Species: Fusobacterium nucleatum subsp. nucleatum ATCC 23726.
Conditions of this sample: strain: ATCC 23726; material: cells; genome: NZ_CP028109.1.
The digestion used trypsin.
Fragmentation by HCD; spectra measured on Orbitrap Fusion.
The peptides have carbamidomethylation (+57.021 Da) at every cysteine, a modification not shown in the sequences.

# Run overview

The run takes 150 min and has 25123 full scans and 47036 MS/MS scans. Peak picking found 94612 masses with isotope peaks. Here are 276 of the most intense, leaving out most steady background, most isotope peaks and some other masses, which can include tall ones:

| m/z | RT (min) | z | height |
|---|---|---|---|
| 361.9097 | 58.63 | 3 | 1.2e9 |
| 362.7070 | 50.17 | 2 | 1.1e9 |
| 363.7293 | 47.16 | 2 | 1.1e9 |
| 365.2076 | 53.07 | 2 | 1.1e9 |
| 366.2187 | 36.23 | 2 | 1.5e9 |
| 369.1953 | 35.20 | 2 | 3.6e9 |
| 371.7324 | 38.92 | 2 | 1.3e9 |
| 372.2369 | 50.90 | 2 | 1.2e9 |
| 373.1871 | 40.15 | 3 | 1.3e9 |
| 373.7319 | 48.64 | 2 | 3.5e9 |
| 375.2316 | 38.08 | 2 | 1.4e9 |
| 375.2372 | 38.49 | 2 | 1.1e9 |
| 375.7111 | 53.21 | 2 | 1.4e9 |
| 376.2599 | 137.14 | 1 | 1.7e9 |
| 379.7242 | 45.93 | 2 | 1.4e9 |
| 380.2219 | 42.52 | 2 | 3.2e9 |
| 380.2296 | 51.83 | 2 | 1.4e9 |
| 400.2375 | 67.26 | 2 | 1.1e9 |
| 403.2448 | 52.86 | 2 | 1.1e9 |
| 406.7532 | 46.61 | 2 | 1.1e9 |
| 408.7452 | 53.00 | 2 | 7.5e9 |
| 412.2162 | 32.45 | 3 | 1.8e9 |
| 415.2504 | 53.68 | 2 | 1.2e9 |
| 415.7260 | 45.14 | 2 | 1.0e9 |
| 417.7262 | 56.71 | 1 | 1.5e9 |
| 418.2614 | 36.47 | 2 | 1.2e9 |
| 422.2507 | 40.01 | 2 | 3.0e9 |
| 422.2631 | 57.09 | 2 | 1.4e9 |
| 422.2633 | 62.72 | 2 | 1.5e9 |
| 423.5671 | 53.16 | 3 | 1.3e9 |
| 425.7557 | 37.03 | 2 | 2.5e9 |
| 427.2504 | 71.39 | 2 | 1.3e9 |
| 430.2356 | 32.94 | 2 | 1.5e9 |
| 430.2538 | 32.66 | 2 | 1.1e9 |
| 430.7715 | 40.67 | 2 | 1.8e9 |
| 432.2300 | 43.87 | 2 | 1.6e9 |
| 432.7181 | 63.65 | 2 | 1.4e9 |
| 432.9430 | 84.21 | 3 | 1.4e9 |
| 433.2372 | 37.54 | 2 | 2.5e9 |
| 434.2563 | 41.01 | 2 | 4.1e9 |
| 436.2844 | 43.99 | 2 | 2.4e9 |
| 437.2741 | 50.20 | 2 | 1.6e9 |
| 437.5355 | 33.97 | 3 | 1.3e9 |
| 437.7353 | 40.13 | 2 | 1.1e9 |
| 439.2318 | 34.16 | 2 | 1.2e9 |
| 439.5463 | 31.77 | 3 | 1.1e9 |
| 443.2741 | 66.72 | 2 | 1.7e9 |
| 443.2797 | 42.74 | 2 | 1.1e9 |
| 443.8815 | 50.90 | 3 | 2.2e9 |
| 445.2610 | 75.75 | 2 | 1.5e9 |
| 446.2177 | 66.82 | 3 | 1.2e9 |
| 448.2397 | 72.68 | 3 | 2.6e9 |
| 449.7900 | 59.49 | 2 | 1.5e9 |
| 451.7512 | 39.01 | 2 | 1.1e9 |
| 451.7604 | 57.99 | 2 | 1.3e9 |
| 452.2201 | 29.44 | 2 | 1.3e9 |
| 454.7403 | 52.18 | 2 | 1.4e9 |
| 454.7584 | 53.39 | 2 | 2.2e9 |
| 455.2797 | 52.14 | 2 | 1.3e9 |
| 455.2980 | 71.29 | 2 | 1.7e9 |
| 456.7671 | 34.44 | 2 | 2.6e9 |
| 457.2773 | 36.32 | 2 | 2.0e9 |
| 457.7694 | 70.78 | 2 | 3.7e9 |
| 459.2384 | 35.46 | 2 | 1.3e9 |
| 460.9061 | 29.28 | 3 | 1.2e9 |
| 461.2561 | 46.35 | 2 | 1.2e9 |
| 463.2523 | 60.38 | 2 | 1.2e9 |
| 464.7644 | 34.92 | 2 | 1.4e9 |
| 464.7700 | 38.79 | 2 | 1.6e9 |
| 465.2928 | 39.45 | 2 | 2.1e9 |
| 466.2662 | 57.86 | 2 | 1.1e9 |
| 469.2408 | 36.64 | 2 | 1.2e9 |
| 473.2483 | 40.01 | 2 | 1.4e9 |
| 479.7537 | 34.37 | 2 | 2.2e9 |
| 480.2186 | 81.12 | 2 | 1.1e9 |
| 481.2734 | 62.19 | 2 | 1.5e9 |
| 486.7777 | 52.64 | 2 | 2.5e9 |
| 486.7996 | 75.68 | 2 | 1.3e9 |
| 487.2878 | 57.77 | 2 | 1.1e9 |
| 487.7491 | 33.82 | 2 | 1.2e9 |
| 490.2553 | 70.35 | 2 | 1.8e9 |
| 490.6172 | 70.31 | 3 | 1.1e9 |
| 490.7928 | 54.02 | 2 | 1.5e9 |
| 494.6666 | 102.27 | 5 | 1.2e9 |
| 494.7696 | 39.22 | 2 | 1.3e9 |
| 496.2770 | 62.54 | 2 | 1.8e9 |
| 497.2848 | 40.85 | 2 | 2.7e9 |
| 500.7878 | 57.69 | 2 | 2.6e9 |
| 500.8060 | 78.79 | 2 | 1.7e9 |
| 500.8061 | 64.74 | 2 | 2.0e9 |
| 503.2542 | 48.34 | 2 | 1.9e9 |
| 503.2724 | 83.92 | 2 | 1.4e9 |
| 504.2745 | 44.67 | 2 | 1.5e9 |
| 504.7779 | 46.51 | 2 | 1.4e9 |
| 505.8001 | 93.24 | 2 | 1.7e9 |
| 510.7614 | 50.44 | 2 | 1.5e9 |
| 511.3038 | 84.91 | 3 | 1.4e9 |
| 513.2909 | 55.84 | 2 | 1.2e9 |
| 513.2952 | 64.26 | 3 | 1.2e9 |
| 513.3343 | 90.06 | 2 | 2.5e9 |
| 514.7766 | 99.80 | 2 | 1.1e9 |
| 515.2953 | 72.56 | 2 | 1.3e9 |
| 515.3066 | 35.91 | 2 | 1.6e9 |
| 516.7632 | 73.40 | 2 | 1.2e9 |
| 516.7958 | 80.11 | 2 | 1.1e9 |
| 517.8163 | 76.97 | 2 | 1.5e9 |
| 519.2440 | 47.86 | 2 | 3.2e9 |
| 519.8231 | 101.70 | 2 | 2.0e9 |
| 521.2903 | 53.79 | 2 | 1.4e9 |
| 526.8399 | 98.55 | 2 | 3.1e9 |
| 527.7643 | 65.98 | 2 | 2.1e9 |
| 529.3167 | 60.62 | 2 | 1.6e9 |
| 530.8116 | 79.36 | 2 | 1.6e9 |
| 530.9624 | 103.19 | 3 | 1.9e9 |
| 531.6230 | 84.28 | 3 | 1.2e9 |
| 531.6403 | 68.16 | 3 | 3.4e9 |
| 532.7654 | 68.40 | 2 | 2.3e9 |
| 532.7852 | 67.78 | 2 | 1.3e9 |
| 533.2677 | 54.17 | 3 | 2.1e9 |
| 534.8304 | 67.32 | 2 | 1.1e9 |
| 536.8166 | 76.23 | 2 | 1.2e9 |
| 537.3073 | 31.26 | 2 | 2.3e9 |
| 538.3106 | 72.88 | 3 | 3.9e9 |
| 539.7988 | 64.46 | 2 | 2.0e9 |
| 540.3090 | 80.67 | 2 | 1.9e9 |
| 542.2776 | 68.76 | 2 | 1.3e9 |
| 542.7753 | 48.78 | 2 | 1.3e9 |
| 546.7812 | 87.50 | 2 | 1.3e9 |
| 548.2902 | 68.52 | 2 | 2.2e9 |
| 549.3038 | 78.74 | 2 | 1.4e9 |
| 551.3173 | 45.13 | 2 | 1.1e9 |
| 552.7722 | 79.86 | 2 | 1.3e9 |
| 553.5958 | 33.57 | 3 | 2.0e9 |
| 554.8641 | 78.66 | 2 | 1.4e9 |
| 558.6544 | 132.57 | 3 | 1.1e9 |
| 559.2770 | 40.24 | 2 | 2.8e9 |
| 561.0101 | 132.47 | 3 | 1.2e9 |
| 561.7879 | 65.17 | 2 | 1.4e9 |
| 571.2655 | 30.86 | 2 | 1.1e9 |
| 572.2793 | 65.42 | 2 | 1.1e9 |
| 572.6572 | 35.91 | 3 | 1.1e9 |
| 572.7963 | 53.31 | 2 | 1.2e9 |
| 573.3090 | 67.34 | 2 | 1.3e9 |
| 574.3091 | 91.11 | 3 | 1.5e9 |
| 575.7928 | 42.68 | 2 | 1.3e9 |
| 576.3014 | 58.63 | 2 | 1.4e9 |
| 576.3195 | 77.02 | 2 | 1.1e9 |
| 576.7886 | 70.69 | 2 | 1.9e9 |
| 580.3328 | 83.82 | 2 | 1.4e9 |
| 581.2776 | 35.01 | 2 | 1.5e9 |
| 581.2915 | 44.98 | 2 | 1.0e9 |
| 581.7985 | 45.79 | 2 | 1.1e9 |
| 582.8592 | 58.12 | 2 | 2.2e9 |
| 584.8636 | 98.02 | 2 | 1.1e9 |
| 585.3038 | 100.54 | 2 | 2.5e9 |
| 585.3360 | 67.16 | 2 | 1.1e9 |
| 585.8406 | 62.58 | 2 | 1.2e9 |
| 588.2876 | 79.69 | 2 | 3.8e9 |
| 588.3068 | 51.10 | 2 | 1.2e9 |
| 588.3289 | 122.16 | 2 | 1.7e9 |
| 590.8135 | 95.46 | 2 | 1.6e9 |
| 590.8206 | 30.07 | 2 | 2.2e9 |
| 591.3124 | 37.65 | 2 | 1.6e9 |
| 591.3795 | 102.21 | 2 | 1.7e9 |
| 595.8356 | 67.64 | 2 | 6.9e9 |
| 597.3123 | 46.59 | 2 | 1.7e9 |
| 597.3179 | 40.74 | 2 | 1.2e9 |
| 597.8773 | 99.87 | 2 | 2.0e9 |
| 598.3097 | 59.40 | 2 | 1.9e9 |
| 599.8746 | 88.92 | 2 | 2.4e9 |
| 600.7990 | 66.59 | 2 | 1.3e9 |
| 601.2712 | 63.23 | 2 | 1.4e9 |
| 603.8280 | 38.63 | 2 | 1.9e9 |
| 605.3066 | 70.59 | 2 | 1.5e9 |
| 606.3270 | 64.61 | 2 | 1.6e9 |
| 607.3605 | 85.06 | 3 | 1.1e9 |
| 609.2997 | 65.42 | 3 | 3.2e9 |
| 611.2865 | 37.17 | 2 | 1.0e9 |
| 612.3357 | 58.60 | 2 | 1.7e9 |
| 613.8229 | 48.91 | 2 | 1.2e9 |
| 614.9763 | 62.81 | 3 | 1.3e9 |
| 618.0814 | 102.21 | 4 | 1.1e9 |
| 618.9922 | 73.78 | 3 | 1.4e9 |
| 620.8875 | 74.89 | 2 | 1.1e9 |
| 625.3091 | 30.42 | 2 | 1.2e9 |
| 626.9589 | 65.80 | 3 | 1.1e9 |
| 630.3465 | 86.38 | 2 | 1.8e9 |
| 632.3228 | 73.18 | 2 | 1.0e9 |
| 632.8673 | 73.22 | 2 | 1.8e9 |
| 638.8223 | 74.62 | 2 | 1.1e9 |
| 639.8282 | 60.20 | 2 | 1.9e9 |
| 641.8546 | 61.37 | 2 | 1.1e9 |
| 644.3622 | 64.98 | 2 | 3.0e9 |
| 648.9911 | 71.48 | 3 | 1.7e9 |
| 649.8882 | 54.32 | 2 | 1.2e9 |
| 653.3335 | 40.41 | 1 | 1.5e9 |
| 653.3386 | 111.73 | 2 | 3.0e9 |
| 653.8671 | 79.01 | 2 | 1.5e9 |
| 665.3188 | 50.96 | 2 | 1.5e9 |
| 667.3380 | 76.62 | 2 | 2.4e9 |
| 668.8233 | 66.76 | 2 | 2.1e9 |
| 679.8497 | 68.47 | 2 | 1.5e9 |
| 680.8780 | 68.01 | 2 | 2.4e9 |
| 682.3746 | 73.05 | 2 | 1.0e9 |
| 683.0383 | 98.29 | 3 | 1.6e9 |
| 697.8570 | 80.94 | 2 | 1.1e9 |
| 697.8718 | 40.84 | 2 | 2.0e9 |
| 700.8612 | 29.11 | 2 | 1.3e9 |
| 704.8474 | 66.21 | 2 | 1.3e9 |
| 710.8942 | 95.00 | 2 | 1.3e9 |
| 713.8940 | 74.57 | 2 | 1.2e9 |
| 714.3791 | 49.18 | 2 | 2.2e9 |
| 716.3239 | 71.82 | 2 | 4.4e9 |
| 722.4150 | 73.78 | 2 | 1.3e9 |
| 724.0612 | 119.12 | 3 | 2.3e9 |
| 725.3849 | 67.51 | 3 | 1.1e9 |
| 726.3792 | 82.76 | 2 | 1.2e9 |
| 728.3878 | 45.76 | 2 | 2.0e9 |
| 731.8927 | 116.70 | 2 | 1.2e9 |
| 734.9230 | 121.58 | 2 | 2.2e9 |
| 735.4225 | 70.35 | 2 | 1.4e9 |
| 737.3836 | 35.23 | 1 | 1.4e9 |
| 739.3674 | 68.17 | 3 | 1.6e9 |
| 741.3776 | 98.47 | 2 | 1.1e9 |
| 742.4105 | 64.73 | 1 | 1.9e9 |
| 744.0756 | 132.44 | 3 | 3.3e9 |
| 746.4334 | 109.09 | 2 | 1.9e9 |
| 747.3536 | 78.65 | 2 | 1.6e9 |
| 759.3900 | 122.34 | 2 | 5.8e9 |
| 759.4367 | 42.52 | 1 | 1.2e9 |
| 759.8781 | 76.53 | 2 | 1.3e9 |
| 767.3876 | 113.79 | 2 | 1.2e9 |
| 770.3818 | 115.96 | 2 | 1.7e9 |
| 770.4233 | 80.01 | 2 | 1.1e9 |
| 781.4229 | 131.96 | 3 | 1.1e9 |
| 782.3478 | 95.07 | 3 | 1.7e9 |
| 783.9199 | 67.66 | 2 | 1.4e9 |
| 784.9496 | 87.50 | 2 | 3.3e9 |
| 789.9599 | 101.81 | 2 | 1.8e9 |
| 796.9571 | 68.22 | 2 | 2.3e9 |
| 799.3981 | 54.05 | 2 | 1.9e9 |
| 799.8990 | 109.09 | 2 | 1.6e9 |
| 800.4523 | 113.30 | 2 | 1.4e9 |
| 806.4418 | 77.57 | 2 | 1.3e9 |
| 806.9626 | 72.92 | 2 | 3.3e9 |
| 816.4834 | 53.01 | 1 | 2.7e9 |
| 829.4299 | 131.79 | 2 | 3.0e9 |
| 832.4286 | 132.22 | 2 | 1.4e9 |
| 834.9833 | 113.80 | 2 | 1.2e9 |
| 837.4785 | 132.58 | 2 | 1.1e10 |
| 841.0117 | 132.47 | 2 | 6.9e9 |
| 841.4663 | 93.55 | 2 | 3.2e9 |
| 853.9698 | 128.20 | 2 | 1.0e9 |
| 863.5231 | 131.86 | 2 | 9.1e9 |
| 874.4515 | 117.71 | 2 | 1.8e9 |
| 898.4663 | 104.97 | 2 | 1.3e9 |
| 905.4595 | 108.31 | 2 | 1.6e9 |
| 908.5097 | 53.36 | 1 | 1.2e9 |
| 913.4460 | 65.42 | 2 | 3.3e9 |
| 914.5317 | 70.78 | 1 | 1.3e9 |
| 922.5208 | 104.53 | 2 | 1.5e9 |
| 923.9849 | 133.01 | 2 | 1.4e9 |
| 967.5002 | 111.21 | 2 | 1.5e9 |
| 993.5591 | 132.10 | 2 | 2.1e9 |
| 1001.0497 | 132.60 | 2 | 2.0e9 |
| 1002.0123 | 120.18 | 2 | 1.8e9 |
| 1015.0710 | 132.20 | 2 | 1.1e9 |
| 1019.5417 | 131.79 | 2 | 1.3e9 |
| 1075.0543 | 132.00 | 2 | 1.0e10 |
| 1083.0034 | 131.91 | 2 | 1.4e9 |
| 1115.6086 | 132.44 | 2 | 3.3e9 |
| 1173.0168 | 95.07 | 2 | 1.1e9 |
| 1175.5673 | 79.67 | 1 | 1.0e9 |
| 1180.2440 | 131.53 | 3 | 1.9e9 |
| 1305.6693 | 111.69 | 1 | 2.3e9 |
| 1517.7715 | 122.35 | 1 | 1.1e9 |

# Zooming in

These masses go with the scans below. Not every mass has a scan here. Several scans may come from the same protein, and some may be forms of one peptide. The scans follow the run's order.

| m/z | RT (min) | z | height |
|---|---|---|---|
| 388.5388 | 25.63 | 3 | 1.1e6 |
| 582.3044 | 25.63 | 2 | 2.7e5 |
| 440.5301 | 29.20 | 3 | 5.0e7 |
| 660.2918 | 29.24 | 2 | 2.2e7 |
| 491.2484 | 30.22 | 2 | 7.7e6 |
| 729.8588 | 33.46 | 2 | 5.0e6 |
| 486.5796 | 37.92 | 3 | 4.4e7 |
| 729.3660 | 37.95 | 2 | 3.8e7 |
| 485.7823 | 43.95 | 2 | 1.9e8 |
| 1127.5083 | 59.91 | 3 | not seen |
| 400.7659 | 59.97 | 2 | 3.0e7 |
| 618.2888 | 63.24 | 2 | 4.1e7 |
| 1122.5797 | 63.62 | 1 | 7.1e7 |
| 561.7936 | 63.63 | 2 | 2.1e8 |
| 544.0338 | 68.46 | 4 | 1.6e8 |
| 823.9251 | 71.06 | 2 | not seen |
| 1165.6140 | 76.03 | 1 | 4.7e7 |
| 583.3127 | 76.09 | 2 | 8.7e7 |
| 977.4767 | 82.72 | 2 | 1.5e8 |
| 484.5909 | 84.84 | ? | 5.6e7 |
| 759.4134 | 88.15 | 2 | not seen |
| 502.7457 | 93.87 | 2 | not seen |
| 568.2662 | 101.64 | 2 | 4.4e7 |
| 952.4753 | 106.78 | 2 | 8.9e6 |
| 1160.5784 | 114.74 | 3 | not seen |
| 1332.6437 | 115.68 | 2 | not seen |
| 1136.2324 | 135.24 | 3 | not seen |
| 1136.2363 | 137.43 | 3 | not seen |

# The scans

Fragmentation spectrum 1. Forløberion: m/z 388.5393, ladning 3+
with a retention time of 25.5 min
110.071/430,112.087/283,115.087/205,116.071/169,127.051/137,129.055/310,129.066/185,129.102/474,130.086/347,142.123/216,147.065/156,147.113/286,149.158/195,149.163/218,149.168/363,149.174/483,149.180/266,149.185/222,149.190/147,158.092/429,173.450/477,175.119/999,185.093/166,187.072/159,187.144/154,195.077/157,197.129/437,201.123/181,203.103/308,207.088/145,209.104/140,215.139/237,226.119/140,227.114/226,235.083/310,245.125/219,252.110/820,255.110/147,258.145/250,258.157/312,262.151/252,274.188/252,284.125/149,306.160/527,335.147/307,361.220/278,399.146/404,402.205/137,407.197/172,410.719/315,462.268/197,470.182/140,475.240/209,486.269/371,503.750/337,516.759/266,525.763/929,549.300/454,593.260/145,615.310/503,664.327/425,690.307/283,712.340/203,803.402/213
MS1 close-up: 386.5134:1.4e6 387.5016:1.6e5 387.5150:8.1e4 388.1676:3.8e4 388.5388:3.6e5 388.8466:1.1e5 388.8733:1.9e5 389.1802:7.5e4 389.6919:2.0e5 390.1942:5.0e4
Fragment assignments: Imm-R-NH3 at 112.087; y1-NH3 at 158.092; y1 at 175.119; a2 at 187.144; b2-H2O at 197.129; b2 at 215.139; y2-NH3 at 245.125; y2 at 262.151; y3 at 361.220; y7^2 at 410.719; y4 at 462.268; y8^2 at 475.240; y9-H2O^2 at 516.759; y9^2 at 525.763; y5 at 549.300; b5 at 615.310; y6 at 664.327
Ranking: {"ITERDSTVSR": "high"}
Source protein: Putative permease (yieG, D5RAC5)

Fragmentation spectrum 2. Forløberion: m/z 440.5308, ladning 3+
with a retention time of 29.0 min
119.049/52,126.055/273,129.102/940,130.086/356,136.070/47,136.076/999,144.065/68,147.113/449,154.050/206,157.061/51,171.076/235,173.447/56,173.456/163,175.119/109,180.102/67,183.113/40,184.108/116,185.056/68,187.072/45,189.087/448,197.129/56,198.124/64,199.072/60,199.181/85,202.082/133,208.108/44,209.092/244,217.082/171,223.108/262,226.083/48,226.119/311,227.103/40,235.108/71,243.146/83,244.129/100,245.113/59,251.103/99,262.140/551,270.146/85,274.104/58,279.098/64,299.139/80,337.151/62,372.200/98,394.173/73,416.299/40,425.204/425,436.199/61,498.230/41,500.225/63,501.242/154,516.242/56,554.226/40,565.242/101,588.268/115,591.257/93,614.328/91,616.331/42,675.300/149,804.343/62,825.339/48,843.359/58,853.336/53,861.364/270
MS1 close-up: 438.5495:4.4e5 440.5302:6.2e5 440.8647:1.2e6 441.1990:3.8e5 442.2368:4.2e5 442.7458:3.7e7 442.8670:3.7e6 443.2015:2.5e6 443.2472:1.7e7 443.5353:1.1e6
Fragment assignments: y1-H2O at 129.102; y1-NH3 at 130.086; Imm-Y at 136.076; y1 at 147.113; internal GE at 187.072; a2 at 189.087; b2-H2O at 199.072; b2 at 217.082; internal SY-CO at 223.108; internal NK at 243.146; y2-H2O at 244.129; y2-NH3 at 245.113; internal SY at 251.103; y2 at 262.140; internal GES at 274.104; internal YD at 279.098; y3 at 425.204; b5-H2O at 498.230; b5 at 516.242; y4 at 588.268; y5 at 675.300; y6 at 804.343; y7-H2O at 843.359; y7 at 861.364
Ranking: {"SENKGESYYDK": "high"}
Source protein: Lipoprotein (HMPREF0397_1166, D5RD81)

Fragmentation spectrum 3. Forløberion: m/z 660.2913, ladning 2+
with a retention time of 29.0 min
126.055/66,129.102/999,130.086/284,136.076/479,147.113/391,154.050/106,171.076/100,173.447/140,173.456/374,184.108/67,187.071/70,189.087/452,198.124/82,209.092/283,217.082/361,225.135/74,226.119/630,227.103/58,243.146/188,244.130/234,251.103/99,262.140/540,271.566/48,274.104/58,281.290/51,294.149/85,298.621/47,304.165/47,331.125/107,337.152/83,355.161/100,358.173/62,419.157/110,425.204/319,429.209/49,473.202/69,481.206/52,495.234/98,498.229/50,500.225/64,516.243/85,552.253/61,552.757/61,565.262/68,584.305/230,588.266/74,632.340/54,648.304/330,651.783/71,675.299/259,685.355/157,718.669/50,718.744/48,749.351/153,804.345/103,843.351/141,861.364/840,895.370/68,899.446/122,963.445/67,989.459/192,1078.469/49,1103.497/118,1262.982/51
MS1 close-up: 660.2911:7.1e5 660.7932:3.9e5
The same neutral mass as scan 2, in a different charge state and at about the same time. The peaks in common include scan 2's b5, y1, y2, y3, y4, y5, y6 and y7.
Fragment assignments: y1-H2O at 129.102; y1-NH3 at 130.086; Imm-Y at 136.076; y1 at 147.113; internal GE at 187.071; a2 at 189.087; b2 at 217.082; internal NK at 243.146; y2-H2O at 244.130; internal SY at 251.103; y2 at 262.140; internal GES at 274.104; b3 at 331.125; y3 at 425.204; internal ENKG at 429.209; y8^2 at 495.234; b5-H2O at 498.229; b5 at 516.243; y9^2 at 552.253; y9^2+i at 552.757; y4 at 588.266; precursor-NH3^2 at 651.783; y5 at 675.299; y6 at 804.345; y7-H2O at 843.351; y7 at 861.364; y8 at 989.459; y9 at 1103.497
Ranking: {"SENKGESYYDK": "high"}
Source protein: Lipoprotein (HMPREF0397_1166, D5RD81)

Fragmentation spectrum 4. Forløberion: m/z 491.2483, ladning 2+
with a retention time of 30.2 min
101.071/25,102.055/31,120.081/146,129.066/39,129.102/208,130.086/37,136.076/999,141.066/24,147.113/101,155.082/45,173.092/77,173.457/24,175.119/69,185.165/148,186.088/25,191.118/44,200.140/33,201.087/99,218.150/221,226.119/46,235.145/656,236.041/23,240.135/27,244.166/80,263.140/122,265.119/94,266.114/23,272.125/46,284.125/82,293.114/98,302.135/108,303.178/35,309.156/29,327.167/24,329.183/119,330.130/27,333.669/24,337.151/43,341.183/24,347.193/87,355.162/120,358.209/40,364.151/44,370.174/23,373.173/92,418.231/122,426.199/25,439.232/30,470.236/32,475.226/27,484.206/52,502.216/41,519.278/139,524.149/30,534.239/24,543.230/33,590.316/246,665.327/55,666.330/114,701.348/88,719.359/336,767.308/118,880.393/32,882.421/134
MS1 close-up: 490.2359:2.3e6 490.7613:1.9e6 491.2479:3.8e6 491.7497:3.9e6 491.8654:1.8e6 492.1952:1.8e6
Fragment assignments: Imm-E at 102.055; y1-H2O at 129.102; y1-NH3 at 130.086; Imm-Y at 136.076; y1 at 147.113; internal AT-H2O at 155.082; internal AT at 173.092; y2-H2O at 200.140; internal EA at 201.087; y2 at 218.150; a2 at 235.145; b2 at 263.140; internal YE-CO at 265.119; internal AEA at 272.125; internal EAT-H2O at 284.125; internal YE at 293.114; internal EAT at 302.135; y3-H2O at 329.183; y3 at 347.193; internal YEA at 364.151; internal EATA at 373.173; y4 at 418.231; y5 at 519.278; y6 at 590.316; y7-H2O at 701.348; y7 at 719.359; y8 at 882.421
Ranking: {"VYEATAEAK": "high"}
Source protein: FMN-binding domain protein (HMPREF0397_0298, D5RAR3)

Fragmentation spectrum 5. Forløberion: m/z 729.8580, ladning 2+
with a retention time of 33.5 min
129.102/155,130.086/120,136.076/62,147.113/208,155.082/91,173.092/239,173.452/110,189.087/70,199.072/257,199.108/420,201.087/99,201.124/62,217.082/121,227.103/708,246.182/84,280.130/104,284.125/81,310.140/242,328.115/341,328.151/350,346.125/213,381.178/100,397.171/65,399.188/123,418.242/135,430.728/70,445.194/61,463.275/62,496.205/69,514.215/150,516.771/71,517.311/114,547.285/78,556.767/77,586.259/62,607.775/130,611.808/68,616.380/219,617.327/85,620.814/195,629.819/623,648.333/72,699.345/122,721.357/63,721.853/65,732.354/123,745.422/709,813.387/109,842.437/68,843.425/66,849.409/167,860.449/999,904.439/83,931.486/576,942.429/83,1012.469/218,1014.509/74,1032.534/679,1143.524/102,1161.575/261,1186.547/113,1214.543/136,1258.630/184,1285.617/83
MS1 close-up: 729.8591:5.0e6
Fragment assignments: y1-H2O at 129.102; y1-NH3 at 130.086; y1 at 147.113; a2 at 173.092; internal PE-CO at 199.108; b2 at 201.087; internal PE at 227.103; b3-H2O at 280.130; internal PET-H2O at 310.140; internal PET at 328.151; internal APET at 399.188; y3 at 418.242; y7^2 at 430.728; internal PETAN(deam) at 514.215; y9^2 at 516.771; y4 at 517.311; y5 at 616.380; y11-H2O^2 at 620.814; y11^2 at 629.819; y6 at 745.422; y7-H2O at 842.437; y7-NH3 at 843.425; y7 at 860.449; y8 at 931.486; y9 at 1032.534; y10 at 1161.575; y11 at 1258.630
Ranking: {"EAPETAN(deam)EVVRDK": "high"}
Source protein: Lipoprotein (HMPREF0397_1166, D5RD81)

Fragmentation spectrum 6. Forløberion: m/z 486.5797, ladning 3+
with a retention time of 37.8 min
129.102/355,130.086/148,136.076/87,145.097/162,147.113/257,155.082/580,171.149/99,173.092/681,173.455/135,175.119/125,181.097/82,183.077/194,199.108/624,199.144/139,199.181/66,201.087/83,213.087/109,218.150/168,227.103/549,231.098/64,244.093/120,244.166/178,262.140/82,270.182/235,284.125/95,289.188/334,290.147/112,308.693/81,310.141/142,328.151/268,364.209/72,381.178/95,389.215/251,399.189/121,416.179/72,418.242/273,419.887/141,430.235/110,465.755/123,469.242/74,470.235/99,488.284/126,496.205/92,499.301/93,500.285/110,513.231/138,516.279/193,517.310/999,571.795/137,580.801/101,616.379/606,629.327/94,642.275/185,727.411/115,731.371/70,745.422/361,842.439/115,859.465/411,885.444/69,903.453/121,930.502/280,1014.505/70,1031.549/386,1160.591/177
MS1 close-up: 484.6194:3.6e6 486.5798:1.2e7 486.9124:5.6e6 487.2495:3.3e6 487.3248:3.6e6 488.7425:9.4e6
Relative to scan 5, this peptide measures about 0.98 Da lighter. The peaks in common include scan 5's b2, y1, y3, y4, y5 and y6. Shifted by that mass, divided by the ion's charge: scan 5's y7 to 859.465, y7^2 to 430.235, y8 to 930.502, y9 to 1031.549, y9^2 to 516.279.
Fragment assignments: y1-H2O at 129.102; y1-NH3 at 130.086; y1 at 147.113; internal VV-CO at 171.149; a2 at 173.092; b2-H2O at 183.077; internal PE-CO at 199.108; internal VV at 199.144; b2 at 201.087; internal ET-H2O at 213.087; internal PE at 227.103; internal ET at 231.098; internal NE at 244.093; y2 at 262.140; y5^2 at 308.693; internal PET-H2O at 310.141; internal PET at 328.151; y6-H2O^2 at 364.209; internal APET at 399.189; internal ETAN at 416.179; y3 at 418.242; y11^3 at 419.887; y7^2 at 430.235; y8^2 at 465.755; y4-H2O at 499.301; y4-NH3 at 500.285; internal PETAN at 513.231; y9^2 at 516.279; y4 at 517.310; y10-H2O^2 at 571.795; y10^2 at 580.801; y5 at 616.379; y11^2 at 629.327; internal PETANE at 642.275; y6-H2O at 727.411; y6 at 745.422; y7-NH3 at 842.439; y7 at 859.465; y8 at 930.502; y9 at 1031.549; y10 at 1160.591
Ranking: {"EAPETANEVVRDK": "high"}
Source protein: Lipoprotein (HMPREF0397_1166, D5RD81)

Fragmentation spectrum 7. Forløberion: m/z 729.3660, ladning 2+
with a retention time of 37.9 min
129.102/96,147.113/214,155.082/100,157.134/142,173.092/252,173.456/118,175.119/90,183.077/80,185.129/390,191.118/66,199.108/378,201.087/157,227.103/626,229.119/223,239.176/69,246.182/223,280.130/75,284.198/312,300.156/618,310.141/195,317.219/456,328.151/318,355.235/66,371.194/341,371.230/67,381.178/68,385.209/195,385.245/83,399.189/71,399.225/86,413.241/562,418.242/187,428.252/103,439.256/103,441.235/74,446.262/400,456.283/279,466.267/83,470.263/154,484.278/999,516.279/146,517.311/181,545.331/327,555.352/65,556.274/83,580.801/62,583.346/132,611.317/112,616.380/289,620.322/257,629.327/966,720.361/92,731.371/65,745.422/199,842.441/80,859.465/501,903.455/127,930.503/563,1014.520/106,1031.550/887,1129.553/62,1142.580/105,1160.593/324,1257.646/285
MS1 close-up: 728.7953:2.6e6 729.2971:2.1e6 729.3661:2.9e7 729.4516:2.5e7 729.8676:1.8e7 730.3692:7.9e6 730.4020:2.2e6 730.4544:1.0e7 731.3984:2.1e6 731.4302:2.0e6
The same neutral mass as scan 6, at another charge and at about the same time. Recurring here: scan 6's y6, y7, y8, y9, y9^2, y10, y10^2 and y11^2.
Fragment assignments: y1-H2O at 129.102; y1 at 147.113; a2 at 173.092; b2-H2O at 183.077; b2 at 201.087; b3-H2O at 280.130; internal PET-H2O at 310.141; internal PET at 328.151; internal APET at 399.189; y3 at 418.242; y9^2 at 516.279; y4 at 517.311; y10^2 at 580.801; y5 at 616.380; y11-H2O^2 at 620.322; y11^2 at 629.327; precursor-H2O^2 at 720.361; y6 at 745.422; y7-NH3 at 842.441; y7 at 859.465; y8 at 930.503; y9-NH3 at 1014.520; y9 at 1031.550; y10-H2O at 1142.580; y10 at 1160.593; y11 at 1257.646
Ranking: {"EAPETANEVVRDK": "high"}
Source protein: Lipoprotein (HMPREF0397_1166, D5RD81)

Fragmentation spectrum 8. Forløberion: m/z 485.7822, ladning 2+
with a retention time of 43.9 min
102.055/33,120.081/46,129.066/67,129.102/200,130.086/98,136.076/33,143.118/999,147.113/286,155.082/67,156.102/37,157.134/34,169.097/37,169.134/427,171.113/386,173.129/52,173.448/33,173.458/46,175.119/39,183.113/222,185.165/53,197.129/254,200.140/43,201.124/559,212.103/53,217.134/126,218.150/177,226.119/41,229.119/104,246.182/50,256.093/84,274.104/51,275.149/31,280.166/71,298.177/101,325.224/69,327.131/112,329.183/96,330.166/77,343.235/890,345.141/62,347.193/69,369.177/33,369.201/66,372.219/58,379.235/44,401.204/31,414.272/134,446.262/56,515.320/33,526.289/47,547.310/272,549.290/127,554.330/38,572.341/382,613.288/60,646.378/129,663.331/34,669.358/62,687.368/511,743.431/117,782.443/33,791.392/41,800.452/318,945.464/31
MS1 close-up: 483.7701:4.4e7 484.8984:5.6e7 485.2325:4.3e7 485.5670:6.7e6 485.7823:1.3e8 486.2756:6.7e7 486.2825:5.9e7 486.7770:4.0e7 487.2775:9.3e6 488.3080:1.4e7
Fragment assignments: y1-H2O at 129.102; y1-NH3 at 130.086; a2 at 143.118; y1 at 147.113; internal AP at 169.097; internal PV-CO at 169.134; b2 at 171.113; internal PV at 197.129; y2 at 246.182; internal DGT-H2O at 256.093; internal DGT at 274.104; y3-H2O at 325.224; y3 at 343.235; internal DGTA at 345.141; y4 at 414.272; y5 at 515.320; y6-H2O at 554.330; y6 at 572.341; y7-H2O at 669.358; y7 at 687.368; y8-H2O at 782.443; y8 at 800.452
Ranking: {"AVIDGTAPVK": "high"}
Source protein: Lipoprotein (HMPREF0397_1166, D5RD81)
Looks chimeric with: EVPVTVEAK, 2+, precursor 486.27. Ions: y2 at 218.150; b2 at 229.119; y3 at 347.193; y4 at 446.262; b5 at 526.289; y5 at 547.310; y6 at 646.378; y7 at 743.431

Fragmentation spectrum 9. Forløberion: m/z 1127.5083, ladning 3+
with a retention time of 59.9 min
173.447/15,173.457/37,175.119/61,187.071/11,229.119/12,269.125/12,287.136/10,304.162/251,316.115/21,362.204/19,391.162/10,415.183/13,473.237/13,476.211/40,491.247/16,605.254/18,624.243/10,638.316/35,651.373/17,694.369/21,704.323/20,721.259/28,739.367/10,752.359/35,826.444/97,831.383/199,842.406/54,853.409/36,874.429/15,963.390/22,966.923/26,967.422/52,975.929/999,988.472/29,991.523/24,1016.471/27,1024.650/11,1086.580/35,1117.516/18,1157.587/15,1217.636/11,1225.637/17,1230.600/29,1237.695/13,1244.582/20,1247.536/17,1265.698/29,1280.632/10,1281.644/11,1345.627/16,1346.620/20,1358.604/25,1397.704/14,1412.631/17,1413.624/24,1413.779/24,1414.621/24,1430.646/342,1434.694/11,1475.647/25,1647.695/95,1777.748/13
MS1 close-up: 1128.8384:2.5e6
Fragment assignments: no assignments
Ranking: unidentified

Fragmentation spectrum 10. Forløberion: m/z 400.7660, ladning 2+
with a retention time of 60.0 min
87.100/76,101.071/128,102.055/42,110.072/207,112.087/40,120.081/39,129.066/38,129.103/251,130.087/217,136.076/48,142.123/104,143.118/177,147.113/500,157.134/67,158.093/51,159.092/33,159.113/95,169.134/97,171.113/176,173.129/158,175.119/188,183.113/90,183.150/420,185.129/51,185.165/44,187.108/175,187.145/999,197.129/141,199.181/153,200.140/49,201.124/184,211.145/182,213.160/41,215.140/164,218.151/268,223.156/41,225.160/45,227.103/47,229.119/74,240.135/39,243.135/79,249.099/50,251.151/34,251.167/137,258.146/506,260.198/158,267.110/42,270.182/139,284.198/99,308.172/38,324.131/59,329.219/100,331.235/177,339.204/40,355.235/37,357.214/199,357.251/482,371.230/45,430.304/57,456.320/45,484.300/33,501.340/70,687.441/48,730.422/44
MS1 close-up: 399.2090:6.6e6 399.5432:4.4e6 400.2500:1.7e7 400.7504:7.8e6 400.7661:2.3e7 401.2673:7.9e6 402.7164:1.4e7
Fragment assignments: y1-H2O at 129.103; y1-NH3 at 130.087; y1 at 147.113; a2 at 173.129; b2-H2O at 183.113; y2-H2O at 200.140; b2 at 201.124; y2 at 218.151; internal SVA-H2O at 240.135; internal SVA at 258.146; internal VAV at 270.182; internal AVI at 284.198; y3 at 331.235; internal AVIA at 355.235; internal SVAV at 357.214; b4 at 371.230; y4 at 430.304; y5 at 501.340; y7 at 687.441
Ranking: {"ISVAVIAK": "high"}
Source protein: Lipoprotein (HMPREF0397_1166, D5RD81)

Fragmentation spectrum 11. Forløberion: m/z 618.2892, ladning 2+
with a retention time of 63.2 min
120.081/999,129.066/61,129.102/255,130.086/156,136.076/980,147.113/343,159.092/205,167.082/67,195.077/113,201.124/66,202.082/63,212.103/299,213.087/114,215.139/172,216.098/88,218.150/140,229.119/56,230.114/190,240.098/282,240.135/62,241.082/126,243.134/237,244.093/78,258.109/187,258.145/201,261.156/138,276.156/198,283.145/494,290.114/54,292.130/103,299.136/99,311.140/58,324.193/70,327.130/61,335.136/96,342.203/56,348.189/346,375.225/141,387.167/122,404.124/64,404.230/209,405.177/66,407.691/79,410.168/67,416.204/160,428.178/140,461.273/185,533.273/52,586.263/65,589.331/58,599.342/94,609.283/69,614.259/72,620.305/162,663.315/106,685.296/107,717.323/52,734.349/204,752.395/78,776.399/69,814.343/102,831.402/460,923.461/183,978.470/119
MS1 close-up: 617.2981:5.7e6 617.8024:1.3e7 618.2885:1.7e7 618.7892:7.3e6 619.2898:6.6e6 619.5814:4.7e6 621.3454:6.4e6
Fragment assignments: Imm-F at 120.081; y1-H2O at 129.102; y1-NH3 at 130.086; y1 at 147.113; Imm-W at 159.092; y2-NH3 at 201.124; internal NS at 202.082; internal PN at 212.103; y2 at 218.150; a2 at 230.114; b2-H2O at 240.098; b2-NH3 at 241.082; b2 at 258.109; internal PNS at 299.136; b3-H2O at 387.167; y3 at 404.230; b3 at 405.177; y7-NH3^2 at 407.691; y7^2 at 416.204; internal PNSE at 428.178; y4 at 533.273; precursor-H2O^2 at 609.283; internal PNSEW at 614.259; y5 at 620.305; b6-H2O at 685.296; y6-NH3 at 717.323; y6 at 734.349; b7-H2O at 814.343; y7 at 831.402; y8 at 978.470
Ranking: {"QEFPNSEWAK": "high"}
Source protein: Lipoprotein (HMPREF0397_1166, D5RD81)

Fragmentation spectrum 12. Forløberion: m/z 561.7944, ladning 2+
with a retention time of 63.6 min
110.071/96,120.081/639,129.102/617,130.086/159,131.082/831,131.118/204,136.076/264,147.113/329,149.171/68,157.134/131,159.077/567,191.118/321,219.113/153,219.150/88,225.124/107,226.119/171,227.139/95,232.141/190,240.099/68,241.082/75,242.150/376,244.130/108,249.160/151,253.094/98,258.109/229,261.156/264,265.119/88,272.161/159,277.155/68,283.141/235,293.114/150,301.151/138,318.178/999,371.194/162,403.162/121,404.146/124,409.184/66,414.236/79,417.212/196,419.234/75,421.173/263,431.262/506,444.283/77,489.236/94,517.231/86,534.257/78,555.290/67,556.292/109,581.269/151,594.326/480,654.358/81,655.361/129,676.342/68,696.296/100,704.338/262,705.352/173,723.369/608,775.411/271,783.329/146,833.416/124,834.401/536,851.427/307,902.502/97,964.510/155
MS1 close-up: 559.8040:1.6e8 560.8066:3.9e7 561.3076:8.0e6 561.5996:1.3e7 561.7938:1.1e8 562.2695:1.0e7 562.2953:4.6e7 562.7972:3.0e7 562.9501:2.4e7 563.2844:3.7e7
Fragment assignments: y1-H2O at 129.102; y1-NH3 at 130.086; a2 at 131.082; Imm-Y at 136.076; y1 at 147.113; b2 at 159.077; internal QE-H2O at 240.099; internal LQ at 242.150; y2-NH3 at 244.130; internal YI-CO at 249.160; internal QE at 258.109; y2 at 261.156; internal EY-CO at 265.119; b3 at 272.161; internal YI at 277.155; internal EY at 293.114; y3-NH3 at 301.151; y3 at 318.178; internal LQE at 371.194; internal QEY-H2O at 403.162; y4-NH3 at 414.236; y7-H2O^2 at 417.212; internal QEY at 421.173; y4 at 431.262; internal LQEY at 534.257; y5 at 594.326; y6-H2O at 705.352; y6 at 723.369; y7-H2O at 833.416; y7-NH3 at 834.401; y7 at 851.427; y8 at 964.510
Ranking: {"SALQEYIGNK": "high"}
Source protein: Lipoprotein (HMPREF0397_1166, D5RD81)

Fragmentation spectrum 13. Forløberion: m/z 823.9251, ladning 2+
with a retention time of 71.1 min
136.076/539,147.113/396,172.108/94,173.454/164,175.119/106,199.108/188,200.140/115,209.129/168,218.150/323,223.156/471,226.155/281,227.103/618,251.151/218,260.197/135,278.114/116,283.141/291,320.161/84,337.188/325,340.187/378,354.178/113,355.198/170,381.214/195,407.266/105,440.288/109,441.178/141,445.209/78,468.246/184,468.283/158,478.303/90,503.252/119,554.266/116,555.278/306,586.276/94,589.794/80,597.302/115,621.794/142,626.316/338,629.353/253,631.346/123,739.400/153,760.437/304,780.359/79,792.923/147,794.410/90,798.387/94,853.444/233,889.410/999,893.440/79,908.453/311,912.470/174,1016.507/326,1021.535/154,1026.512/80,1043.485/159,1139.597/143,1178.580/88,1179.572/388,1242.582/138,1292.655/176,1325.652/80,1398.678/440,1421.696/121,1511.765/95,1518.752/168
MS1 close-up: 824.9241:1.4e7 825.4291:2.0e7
Fragment assignments: Imm-Y at 136.076; y1 at 147.113; internal PE-CO at 199.108; y2-H2O at 200.140; b2-NH3 at 209.129; y2 at 218.150; b2 at 226.155; internal PE at 227.103; internal YN at 278.114; b3-H2O at 337.188; internal PEI at 340.187; b3 at 355.198; y3 at 381.214; a4 at 440.288; internal YYN at 441.178; y4 at 468.246; b4 at 468.283; internal PEIY at 503.252; internal IYYN at 554.266; y5 at 555.278; y6 at 626.316; b5 at 631.346; y7 at 739.400; internal PEIYYN at 780.359; b6 at 794.410; y8 at 853.444; b7 at 908.453; y9 at 1016.507; b8 at 1021.535; y10 at 1179.572; y11 at 1292.655; y12 at 1421.696; y13 at 1518.752
Ranking: {"KPEIYYNIASSYAK": "high"}
Source protein: Lipoprotein (HMPREF0397_1166, D5RD81)
Looks chimeric with: HISGDINPADLGFHR, 2+, precursor 824.92. Ions: y1 at 175.119; b2 at 251.151; y5 at 629.353; y8 at 912.470; y9 at 1026.512; y10 at 1139.597; y13 at 1398.678; y14 at 1511.765

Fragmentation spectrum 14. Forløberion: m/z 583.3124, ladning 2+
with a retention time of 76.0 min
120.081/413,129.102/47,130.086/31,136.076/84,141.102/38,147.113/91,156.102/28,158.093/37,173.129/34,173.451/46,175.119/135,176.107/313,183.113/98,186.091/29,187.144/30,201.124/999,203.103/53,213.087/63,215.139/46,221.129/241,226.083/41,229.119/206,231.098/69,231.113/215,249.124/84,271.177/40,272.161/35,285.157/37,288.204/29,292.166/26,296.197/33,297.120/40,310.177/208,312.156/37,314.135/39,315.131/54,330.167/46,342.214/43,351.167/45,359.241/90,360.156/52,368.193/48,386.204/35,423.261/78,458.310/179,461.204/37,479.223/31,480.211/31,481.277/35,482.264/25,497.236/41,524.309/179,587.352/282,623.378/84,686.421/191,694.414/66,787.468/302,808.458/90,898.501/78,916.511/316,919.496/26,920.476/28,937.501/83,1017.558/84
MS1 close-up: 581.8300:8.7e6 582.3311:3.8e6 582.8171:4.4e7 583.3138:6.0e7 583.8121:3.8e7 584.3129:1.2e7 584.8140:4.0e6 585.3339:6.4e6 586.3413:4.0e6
Fragment assignments: y1-H2O at 129.102; y1-NH3 at 130.086; Imm-Y at 136.076; y1 at 147.113; a2 at 201.124; b2 at 229.119; internal AVT at 272.161; internal NAV at 285.157; y2-H2O at 292.166; internal ENA-H2O at 297.120; y2 at 310.177; internal ENA at 315.131; a3 at 330.167; internal NAVT at 386.204; y3 at 423.261; y4 at 524.309; y5 at 623.378; y6 at 694.414; y7 at 808.458; y8-H2O at 919.496; y8-NH3 at 920.476; y8 at 937.501
Ranking: {"DLENAVTLYK": "fairly high"}
Source protein: Lipoprotein (HMPREF0397_1166, D5RD81)

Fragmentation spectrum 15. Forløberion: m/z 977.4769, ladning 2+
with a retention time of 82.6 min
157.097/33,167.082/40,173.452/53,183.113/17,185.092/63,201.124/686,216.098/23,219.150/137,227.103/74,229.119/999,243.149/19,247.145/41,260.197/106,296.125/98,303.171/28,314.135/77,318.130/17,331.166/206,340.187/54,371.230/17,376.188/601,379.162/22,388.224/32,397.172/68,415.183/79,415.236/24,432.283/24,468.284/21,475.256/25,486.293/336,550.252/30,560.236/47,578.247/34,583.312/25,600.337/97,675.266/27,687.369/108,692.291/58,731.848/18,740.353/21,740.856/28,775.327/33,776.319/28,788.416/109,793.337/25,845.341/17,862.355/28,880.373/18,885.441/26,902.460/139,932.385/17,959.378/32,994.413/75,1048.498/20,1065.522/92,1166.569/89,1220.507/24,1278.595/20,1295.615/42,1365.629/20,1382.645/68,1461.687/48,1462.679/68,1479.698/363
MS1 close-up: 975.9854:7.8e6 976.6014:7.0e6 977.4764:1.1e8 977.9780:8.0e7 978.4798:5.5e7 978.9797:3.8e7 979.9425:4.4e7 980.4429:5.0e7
Fragment assignments: internal PS-CO at 157.097; internal PS-H2O at 167.082; internal PS at 185.092; a2 at 201.124; internal NT at 216.098; internal FV-CO at 219.150; internal PE at 227.103; b2 at 229.119; internal FV at 247.145; y2 at 260.197; internal PSE-H2O at 296.125; internal PSE at 314.135; internal SET at 318.130; internal PEL at 340.187; y3-H2O at 371.230; b3 at 376.188; internal TYN at 379.162; internal PSET at 415.183; y4-H2O at 468.284; b4 at 475.256; y4 at 486.293; internal PSETY at 578.247; y5-NH3 at 583.312; y5 at 600.337; y6 at 687.369; internal PSETYN at 692.291; y13^2 at 740.353; y13^2+i at 740.856; y7 at 788.416; y8-NH3 at 885.441; y8 at 902.460; y9-NH3 at 1048.498; y9 at 1065.522; y10 at 1166.569; y11-NH3 at 1278.595; y11 at 1295.615; y12-NH3 at 1365.629; y12 at 1382.645; y13-H2O at 1461.687; y13-NH3 at 1462.679; y13 at 1479.698
Ranking: {"DIFVPSETYNTSNPELK": "high"}
Source protein: Lipoprotein (HMPREF0397_1166, D5RD81)

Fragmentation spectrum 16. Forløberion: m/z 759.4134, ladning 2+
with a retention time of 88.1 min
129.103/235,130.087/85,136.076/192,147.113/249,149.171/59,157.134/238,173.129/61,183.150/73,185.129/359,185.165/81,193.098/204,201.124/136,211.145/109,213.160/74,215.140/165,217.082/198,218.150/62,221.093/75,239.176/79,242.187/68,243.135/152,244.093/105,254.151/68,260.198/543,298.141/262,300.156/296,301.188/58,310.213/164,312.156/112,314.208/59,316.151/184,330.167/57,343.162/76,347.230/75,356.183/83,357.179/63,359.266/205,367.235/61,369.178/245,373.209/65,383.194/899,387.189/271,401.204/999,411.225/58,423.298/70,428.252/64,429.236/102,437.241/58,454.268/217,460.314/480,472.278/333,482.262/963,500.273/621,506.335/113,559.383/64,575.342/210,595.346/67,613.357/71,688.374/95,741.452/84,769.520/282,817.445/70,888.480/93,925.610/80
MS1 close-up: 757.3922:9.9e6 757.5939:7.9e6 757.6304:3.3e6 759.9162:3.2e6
Fragment assignments: y1-H2O at 129.103; y1-NH3 at 130.087; Imm-Y at 136.076; y1 at 147.113; a2 at 193.098; b2 at 221.093; y3 at 347.230; y4 at 460.314; y5 at 559.383; y7 at 769.520; y9 at 925.610
Ranking: {"GYNEEGVPIVLTVK": "fairly high"}
Source protein: FMN-binding domain protein (HMPREF0397_0298, D5RAR3)

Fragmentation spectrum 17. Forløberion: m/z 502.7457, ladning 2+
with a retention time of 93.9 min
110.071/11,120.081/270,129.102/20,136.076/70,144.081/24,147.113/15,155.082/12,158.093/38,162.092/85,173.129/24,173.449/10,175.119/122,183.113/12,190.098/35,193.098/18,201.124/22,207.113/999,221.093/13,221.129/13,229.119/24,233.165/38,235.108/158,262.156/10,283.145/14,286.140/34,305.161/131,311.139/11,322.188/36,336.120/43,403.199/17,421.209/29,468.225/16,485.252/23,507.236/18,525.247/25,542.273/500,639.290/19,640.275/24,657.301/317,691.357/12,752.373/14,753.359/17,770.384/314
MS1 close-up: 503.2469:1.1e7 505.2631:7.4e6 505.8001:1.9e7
Fragment assignments: Imm-F at 120.081; Imm-Y at 136.076; y1-NH3 at 158.093; y1 at 175.119; internal GY-CO at 193.098; internal LD-CO at 201.124; a2 at 207.113; internal GY at 221.093; internal LD at 229.119; b2 at 235.108; internal YF-CO at 283.145; internal LDG at 286.140; y2-NH3 at 305.161; internal YF at 311.139; y2 at 322.188; internal DGY at 336.120; y3-NH3 at 468.225; y3 at 485.252; y4-NH3 at 525.247; y4 at 542.273; y5-H2O at 639.290; y5-NH3 at 640.275; y5 at 657.301; y6-H2O at 752.373; y6-NH3 at 753.359; y6 at 770.384
Ranking: {"SFLDGYFR": "high"}
Source protein: Putative permease (yieG, D5RAC5)

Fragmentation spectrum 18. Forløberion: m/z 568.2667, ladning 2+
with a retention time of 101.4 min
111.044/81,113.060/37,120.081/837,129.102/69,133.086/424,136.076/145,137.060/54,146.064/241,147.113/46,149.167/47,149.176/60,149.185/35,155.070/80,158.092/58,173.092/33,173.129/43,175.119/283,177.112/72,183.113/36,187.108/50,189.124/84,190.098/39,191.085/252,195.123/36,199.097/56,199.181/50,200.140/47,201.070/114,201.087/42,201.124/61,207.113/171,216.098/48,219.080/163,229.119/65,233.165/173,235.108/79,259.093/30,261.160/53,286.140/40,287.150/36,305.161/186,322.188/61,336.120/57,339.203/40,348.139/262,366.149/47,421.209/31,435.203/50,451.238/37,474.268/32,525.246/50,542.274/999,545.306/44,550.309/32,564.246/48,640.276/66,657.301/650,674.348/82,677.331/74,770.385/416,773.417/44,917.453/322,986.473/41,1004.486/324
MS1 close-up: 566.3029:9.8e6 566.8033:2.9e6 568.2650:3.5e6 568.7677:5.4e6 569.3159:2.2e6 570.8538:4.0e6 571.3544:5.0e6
Relative to scan 17, the neutral mass is about 131.04 Da heavier. Recurring here: that scan's y1, y2, y4, y5 and y6. Shifted by that mass: scan 17's b2 to 366.149 (b3 here).
Fragment assignments: Imm-F at 120.081; Imm-Y at 136.076; y1-NH3 at 158.092; y1 at 175.119; a2 at 191.085; b2-H2O at 201.070; internal LD-CO at 201.124; internal SF-CO at 207.113; b2 at 219.080; internal LD at 229.119; internal FL-CO at 233.165; internal SF at 235.108; internal FL at 261.160; internal LDG at 286.140; y2-NH3 at 305.161; y2 at 322.188; internal DGY at 336.120; b3-H2O at 348.139; b3 at 366.149; y4-NH3 at 525.246; y4 at 542.274; y5-NH3 at 640.276; y5 at 657.301; y6 at 770.385; y7 at 917.453; y8-H2O at 986.473; y8 at 1004.486
Ranking: {"MSFLDGYFR": "high"}
Source protein: Putative permease (yieG, D5RAC5)

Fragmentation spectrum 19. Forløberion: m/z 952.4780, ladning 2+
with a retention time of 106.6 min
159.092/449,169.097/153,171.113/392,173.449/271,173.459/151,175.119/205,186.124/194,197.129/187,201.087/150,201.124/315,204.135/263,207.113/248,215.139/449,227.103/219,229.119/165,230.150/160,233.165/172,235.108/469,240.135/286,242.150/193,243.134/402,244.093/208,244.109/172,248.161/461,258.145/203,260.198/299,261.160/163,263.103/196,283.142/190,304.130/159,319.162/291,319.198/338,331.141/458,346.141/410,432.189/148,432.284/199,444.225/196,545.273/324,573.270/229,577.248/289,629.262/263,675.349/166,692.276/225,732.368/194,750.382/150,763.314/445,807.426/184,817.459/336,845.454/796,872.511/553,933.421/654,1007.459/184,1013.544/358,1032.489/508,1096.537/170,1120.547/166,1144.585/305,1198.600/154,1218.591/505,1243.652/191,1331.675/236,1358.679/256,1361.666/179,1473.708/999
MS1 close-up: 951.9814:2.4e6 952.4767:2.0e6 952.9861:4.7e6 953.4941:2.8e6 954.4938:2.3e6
Fragment assignments: y1 at 175.119; y9 at 1007.459; y10 at 1120.547
Ranking: {"TNNLDLLITESAGLCNR": "low", "VAADGKYDYIFEAEALK as its M+1 isotope": "very low"}
Another sequence also explains some of the peaks.
Source protein: CobW/P47K family protein (ureG, D5RER0), if the peptide is right
Looks chimeric with: REIFEGLPAMVDDIATK, 2+, precursor 952.99. Ions: y2 at 248.161; y3 at 319.198; y4 at 432.284; b5 at 675.349; b6 at 732.368; b7 at 845.454; b9 at 1013.544; b10 at 1144.585; b11 at 1243.652; b12 at 1358.679; b13 at 1473.708

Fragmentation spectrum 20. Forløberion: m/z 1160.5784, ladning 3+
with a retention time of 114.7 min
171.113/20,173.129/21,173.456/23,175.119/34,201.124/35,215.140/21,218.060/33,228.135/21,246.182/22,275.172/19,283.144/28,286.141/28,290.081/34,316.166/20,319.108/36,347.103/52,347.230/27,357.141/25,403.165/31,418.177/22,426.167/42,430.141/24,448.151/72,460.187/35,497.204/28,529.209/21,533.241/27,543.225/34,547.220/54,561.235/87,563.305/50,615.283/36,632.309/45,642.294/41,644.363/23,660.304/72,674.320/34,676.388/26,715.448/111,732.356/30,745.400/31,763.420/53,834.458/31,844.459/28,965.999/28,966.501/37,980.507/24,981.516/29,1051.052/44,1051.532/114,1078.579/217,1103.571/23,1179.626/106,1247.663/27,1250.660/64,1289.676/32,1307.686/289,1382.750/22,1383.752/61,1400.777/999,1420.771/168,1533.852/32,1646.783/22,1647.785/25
Fragment assignments: no assignments
Ranking: not identified

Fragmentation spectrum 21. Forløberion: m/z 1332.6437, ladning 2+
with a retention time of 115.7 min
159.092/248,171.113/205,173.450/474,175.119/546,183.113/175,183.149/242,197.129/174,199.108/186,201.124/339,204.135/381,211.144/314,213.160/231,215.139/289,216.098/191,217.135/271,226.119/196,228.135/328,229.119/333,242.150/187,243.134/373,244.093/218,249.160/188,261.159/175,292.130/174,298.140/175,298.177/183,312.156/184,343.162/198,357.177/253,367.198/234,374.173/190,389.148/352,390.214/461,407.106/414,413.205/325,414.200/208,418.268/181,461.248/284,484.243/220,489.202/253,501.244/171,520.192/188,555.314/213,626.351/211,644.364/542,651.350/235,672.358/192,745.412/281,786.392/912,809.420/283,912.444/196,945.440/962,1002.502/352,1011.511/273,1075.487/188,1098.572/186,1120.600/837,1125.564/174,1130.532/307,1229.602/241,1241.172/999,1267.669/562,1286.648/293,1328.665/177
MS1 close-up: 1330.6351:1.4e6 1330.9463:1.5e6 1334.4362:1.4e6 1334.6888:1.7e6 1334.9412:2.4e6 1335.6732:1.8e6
Fragment assignments: no assignments
Ranking: no confident match

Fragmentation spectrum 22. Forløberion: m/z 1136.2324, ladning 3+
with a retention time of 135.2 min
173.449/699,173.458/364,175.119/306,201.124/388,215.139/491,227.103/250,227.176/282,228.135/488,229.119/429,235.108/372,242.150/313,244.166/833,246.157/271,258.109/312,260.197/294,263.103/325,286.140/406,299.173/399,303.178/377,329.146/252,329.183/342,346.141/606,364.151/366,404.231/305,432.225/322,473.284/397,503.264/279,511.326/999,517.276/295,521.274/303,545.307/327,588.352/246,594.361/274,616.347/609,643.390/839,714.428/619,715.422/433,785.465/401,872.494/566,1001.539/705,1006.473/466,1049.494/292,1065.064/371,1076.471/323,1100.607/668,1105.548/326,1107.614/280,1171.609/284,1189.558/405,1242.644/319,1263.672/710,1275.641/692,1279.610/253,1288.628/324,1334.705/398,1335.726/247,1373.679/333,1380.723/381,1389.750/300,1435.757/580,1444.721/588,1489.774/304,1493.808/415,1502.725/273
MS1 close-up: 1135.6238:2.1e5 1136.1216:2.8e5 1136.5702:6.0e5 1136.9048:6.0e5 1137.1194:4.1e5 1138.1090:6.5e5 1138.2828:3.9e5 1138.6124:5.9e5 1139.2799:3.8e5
Fragment assignments: y1 at 175.119; internal VAG at 228.135; internal AGI at 242.150; y2 at 246.157; internal DAA at 258.109; internal VAGA at 299.173; y3 at 303.178; internal GASI at 329.183; y5 at 473.284; y7 at 643.390; y8 at 714.428; y9 at 785.465; y10 at 872.494; y11 at 1001.539; b10-H2O at 1049.494; y12 at 1100.607; y13 at 1263.672; y14 at 1334.705; y15 at 1435.757
Ranking: {"MLYTDAASTIMGASIGTSTVTAYVESAAGIVAGAR": "medium", "MLYTDAASTIMGASLGTSTVTAYVESAAGIVAGAR": "very low"}
These differ only by I and L, which have the same mass.
Source protein: Putative permease (yieG, D5RAC5)

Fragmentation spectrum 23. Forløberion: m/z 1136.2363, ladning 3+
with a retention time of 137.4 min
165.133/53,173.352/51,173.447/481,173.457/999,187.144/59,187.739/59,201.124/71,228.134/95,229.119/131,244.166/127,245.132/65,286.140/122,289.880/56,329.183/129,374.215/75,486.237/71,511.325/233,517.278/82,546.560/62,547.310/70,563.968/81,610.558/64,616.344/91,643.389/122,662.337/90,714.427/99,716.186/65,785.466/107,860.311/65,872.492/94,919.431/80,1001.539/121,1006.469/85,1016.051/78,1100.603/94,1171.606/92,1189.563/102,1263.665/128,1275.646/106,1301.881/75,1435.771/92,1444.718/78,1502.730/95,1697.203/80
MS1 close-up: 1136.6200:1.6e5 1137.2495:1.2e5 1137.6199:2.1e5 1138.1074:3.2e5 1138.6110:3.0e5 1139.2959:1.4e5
Fragment assignments: b2 at 245.132; y4 at 374.215; y7 at 643.389; y8 at 714.427; y9 at 785.466; y10 at 872.492; y11 at 1001.539; y12 at 1100.603; y13 at 1263.665; y15 at 1435.771
Ranking: {"MLYTDAASTIMGASIGTSTVTAYVESAAGIVAGAR": "medium", "MLYTDAASTIMGASLGTSTVTAYVESAAGIVAGAR": "very low"}
These differ only by I and L, which have the same mass.
Source protein: Putative permease (yieG, D5RAC5)

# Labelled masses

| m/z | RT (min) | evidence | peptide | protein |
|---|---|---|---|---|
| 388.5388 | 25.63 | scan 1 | ITERDSTVSR | yieG |
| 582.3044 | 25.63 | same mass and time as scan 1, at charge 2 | ITERDSTVSR | yieG |
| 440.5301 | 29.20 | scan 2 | SENKGESYYDK | Lipoprotein (D5RD81) |
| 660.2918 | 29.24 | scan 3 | SENKGESYYDK | Lipoprotein (D5RD81) |
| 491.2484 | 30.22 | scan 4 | VYEATAEAK | FMN-binding domain protein (D5RAR3) |
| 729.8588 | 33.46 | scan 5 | EAPETAN(deam)EVVRDK | Lipoprotein (D5RD81) |
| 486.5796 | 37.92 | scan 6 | EAPETANEVVRDK | Lipoprotein (D5RD81) |
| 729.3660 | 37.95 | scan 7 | EAPETANEVVRDK | Lipoprotein (D5RD81) |
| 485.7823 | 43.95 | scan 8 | AVIDGTAPVK | Lipoprotein (D5RD81) |
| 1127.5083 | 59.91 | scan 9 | no label | - |
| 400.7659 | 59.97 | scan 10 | ISVAVIAK | Lipoprotein (D5RD81) |
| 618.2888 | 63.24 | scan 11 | QEFPNSEWAK | Lipoprotein (D5RD81) |
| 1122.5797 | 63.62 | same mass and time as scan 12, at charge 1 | SALQEYIGNK | Lipoprotein (D5RD81) |
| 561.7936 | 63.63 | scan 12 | SALQEYIGNK | Lipoprotein (D5RD81) |
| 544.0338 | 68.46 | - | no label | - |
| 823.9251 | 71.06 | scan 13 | KPEIYYNIASSYAK | Lipoprotein (D5RD81) |
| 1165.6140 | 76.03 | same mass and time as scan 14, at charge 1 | DLENAVTLYK | Lipoprotein (D5RD81) |
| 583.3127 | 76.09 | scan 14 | DLENAVTLYK | Lipoprotein (D5RD81) |
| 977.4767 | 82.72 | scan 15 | DIFVPSETYNTSNPELK | Lipoprotein (D5RD81) |
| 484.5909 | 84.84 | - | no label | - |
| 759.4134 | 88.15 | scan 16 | GYNEEGVPIVLTVK | FMN-binding domain protein (D5RAR3) |
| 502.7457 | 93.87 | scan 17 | SFLDGYFR | yieG |
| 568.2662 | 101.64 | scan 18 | MSFLDGYFR | yieG |
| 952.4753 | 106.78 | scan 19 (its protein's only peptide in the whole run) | TNNLDLLITESAGLCNR (uncertain) | ureG, if the peptide is right (rests on one peptide) |
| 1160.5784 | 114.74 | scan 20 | no label | - |
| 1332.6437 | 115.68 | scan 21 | no label | - |
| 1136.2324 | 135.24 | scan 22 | MLYTDAASTIMGASIGTSTVTAYVESAAGIVAGAR (I or L uncertain) | yieG |
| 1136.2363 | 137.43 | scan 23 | MLYTDAASTIMGASIGTSTVTAYVESAAGIVAGAR (I or L uncertain) | yieG |

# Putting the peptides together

- Scans 1, 17, 18, 22 and 23: 4 peptides of Putative permease (yieG, D5RAC5). These scans cover residues 1-19 and 283-317 of its 430 residues.
- Scans 2, 3, 5, 6, 7, 8, 10, 11, 12, 13, 14 and 15: 9 peptides of Lipoprotein (HMPREF0397_1166, D5RD81). These scans cover residues 155-162, 184-193, 254-280, 297-309, 312-321, 330-340, 369-382 and 398-407 of its 417 residues.
- Scans 4 and 16: 2 peptides of FMN-binding domain protein (HMPREF0397_0298, D5RAR3). These scans cover residues 25-47 of its 119 residues.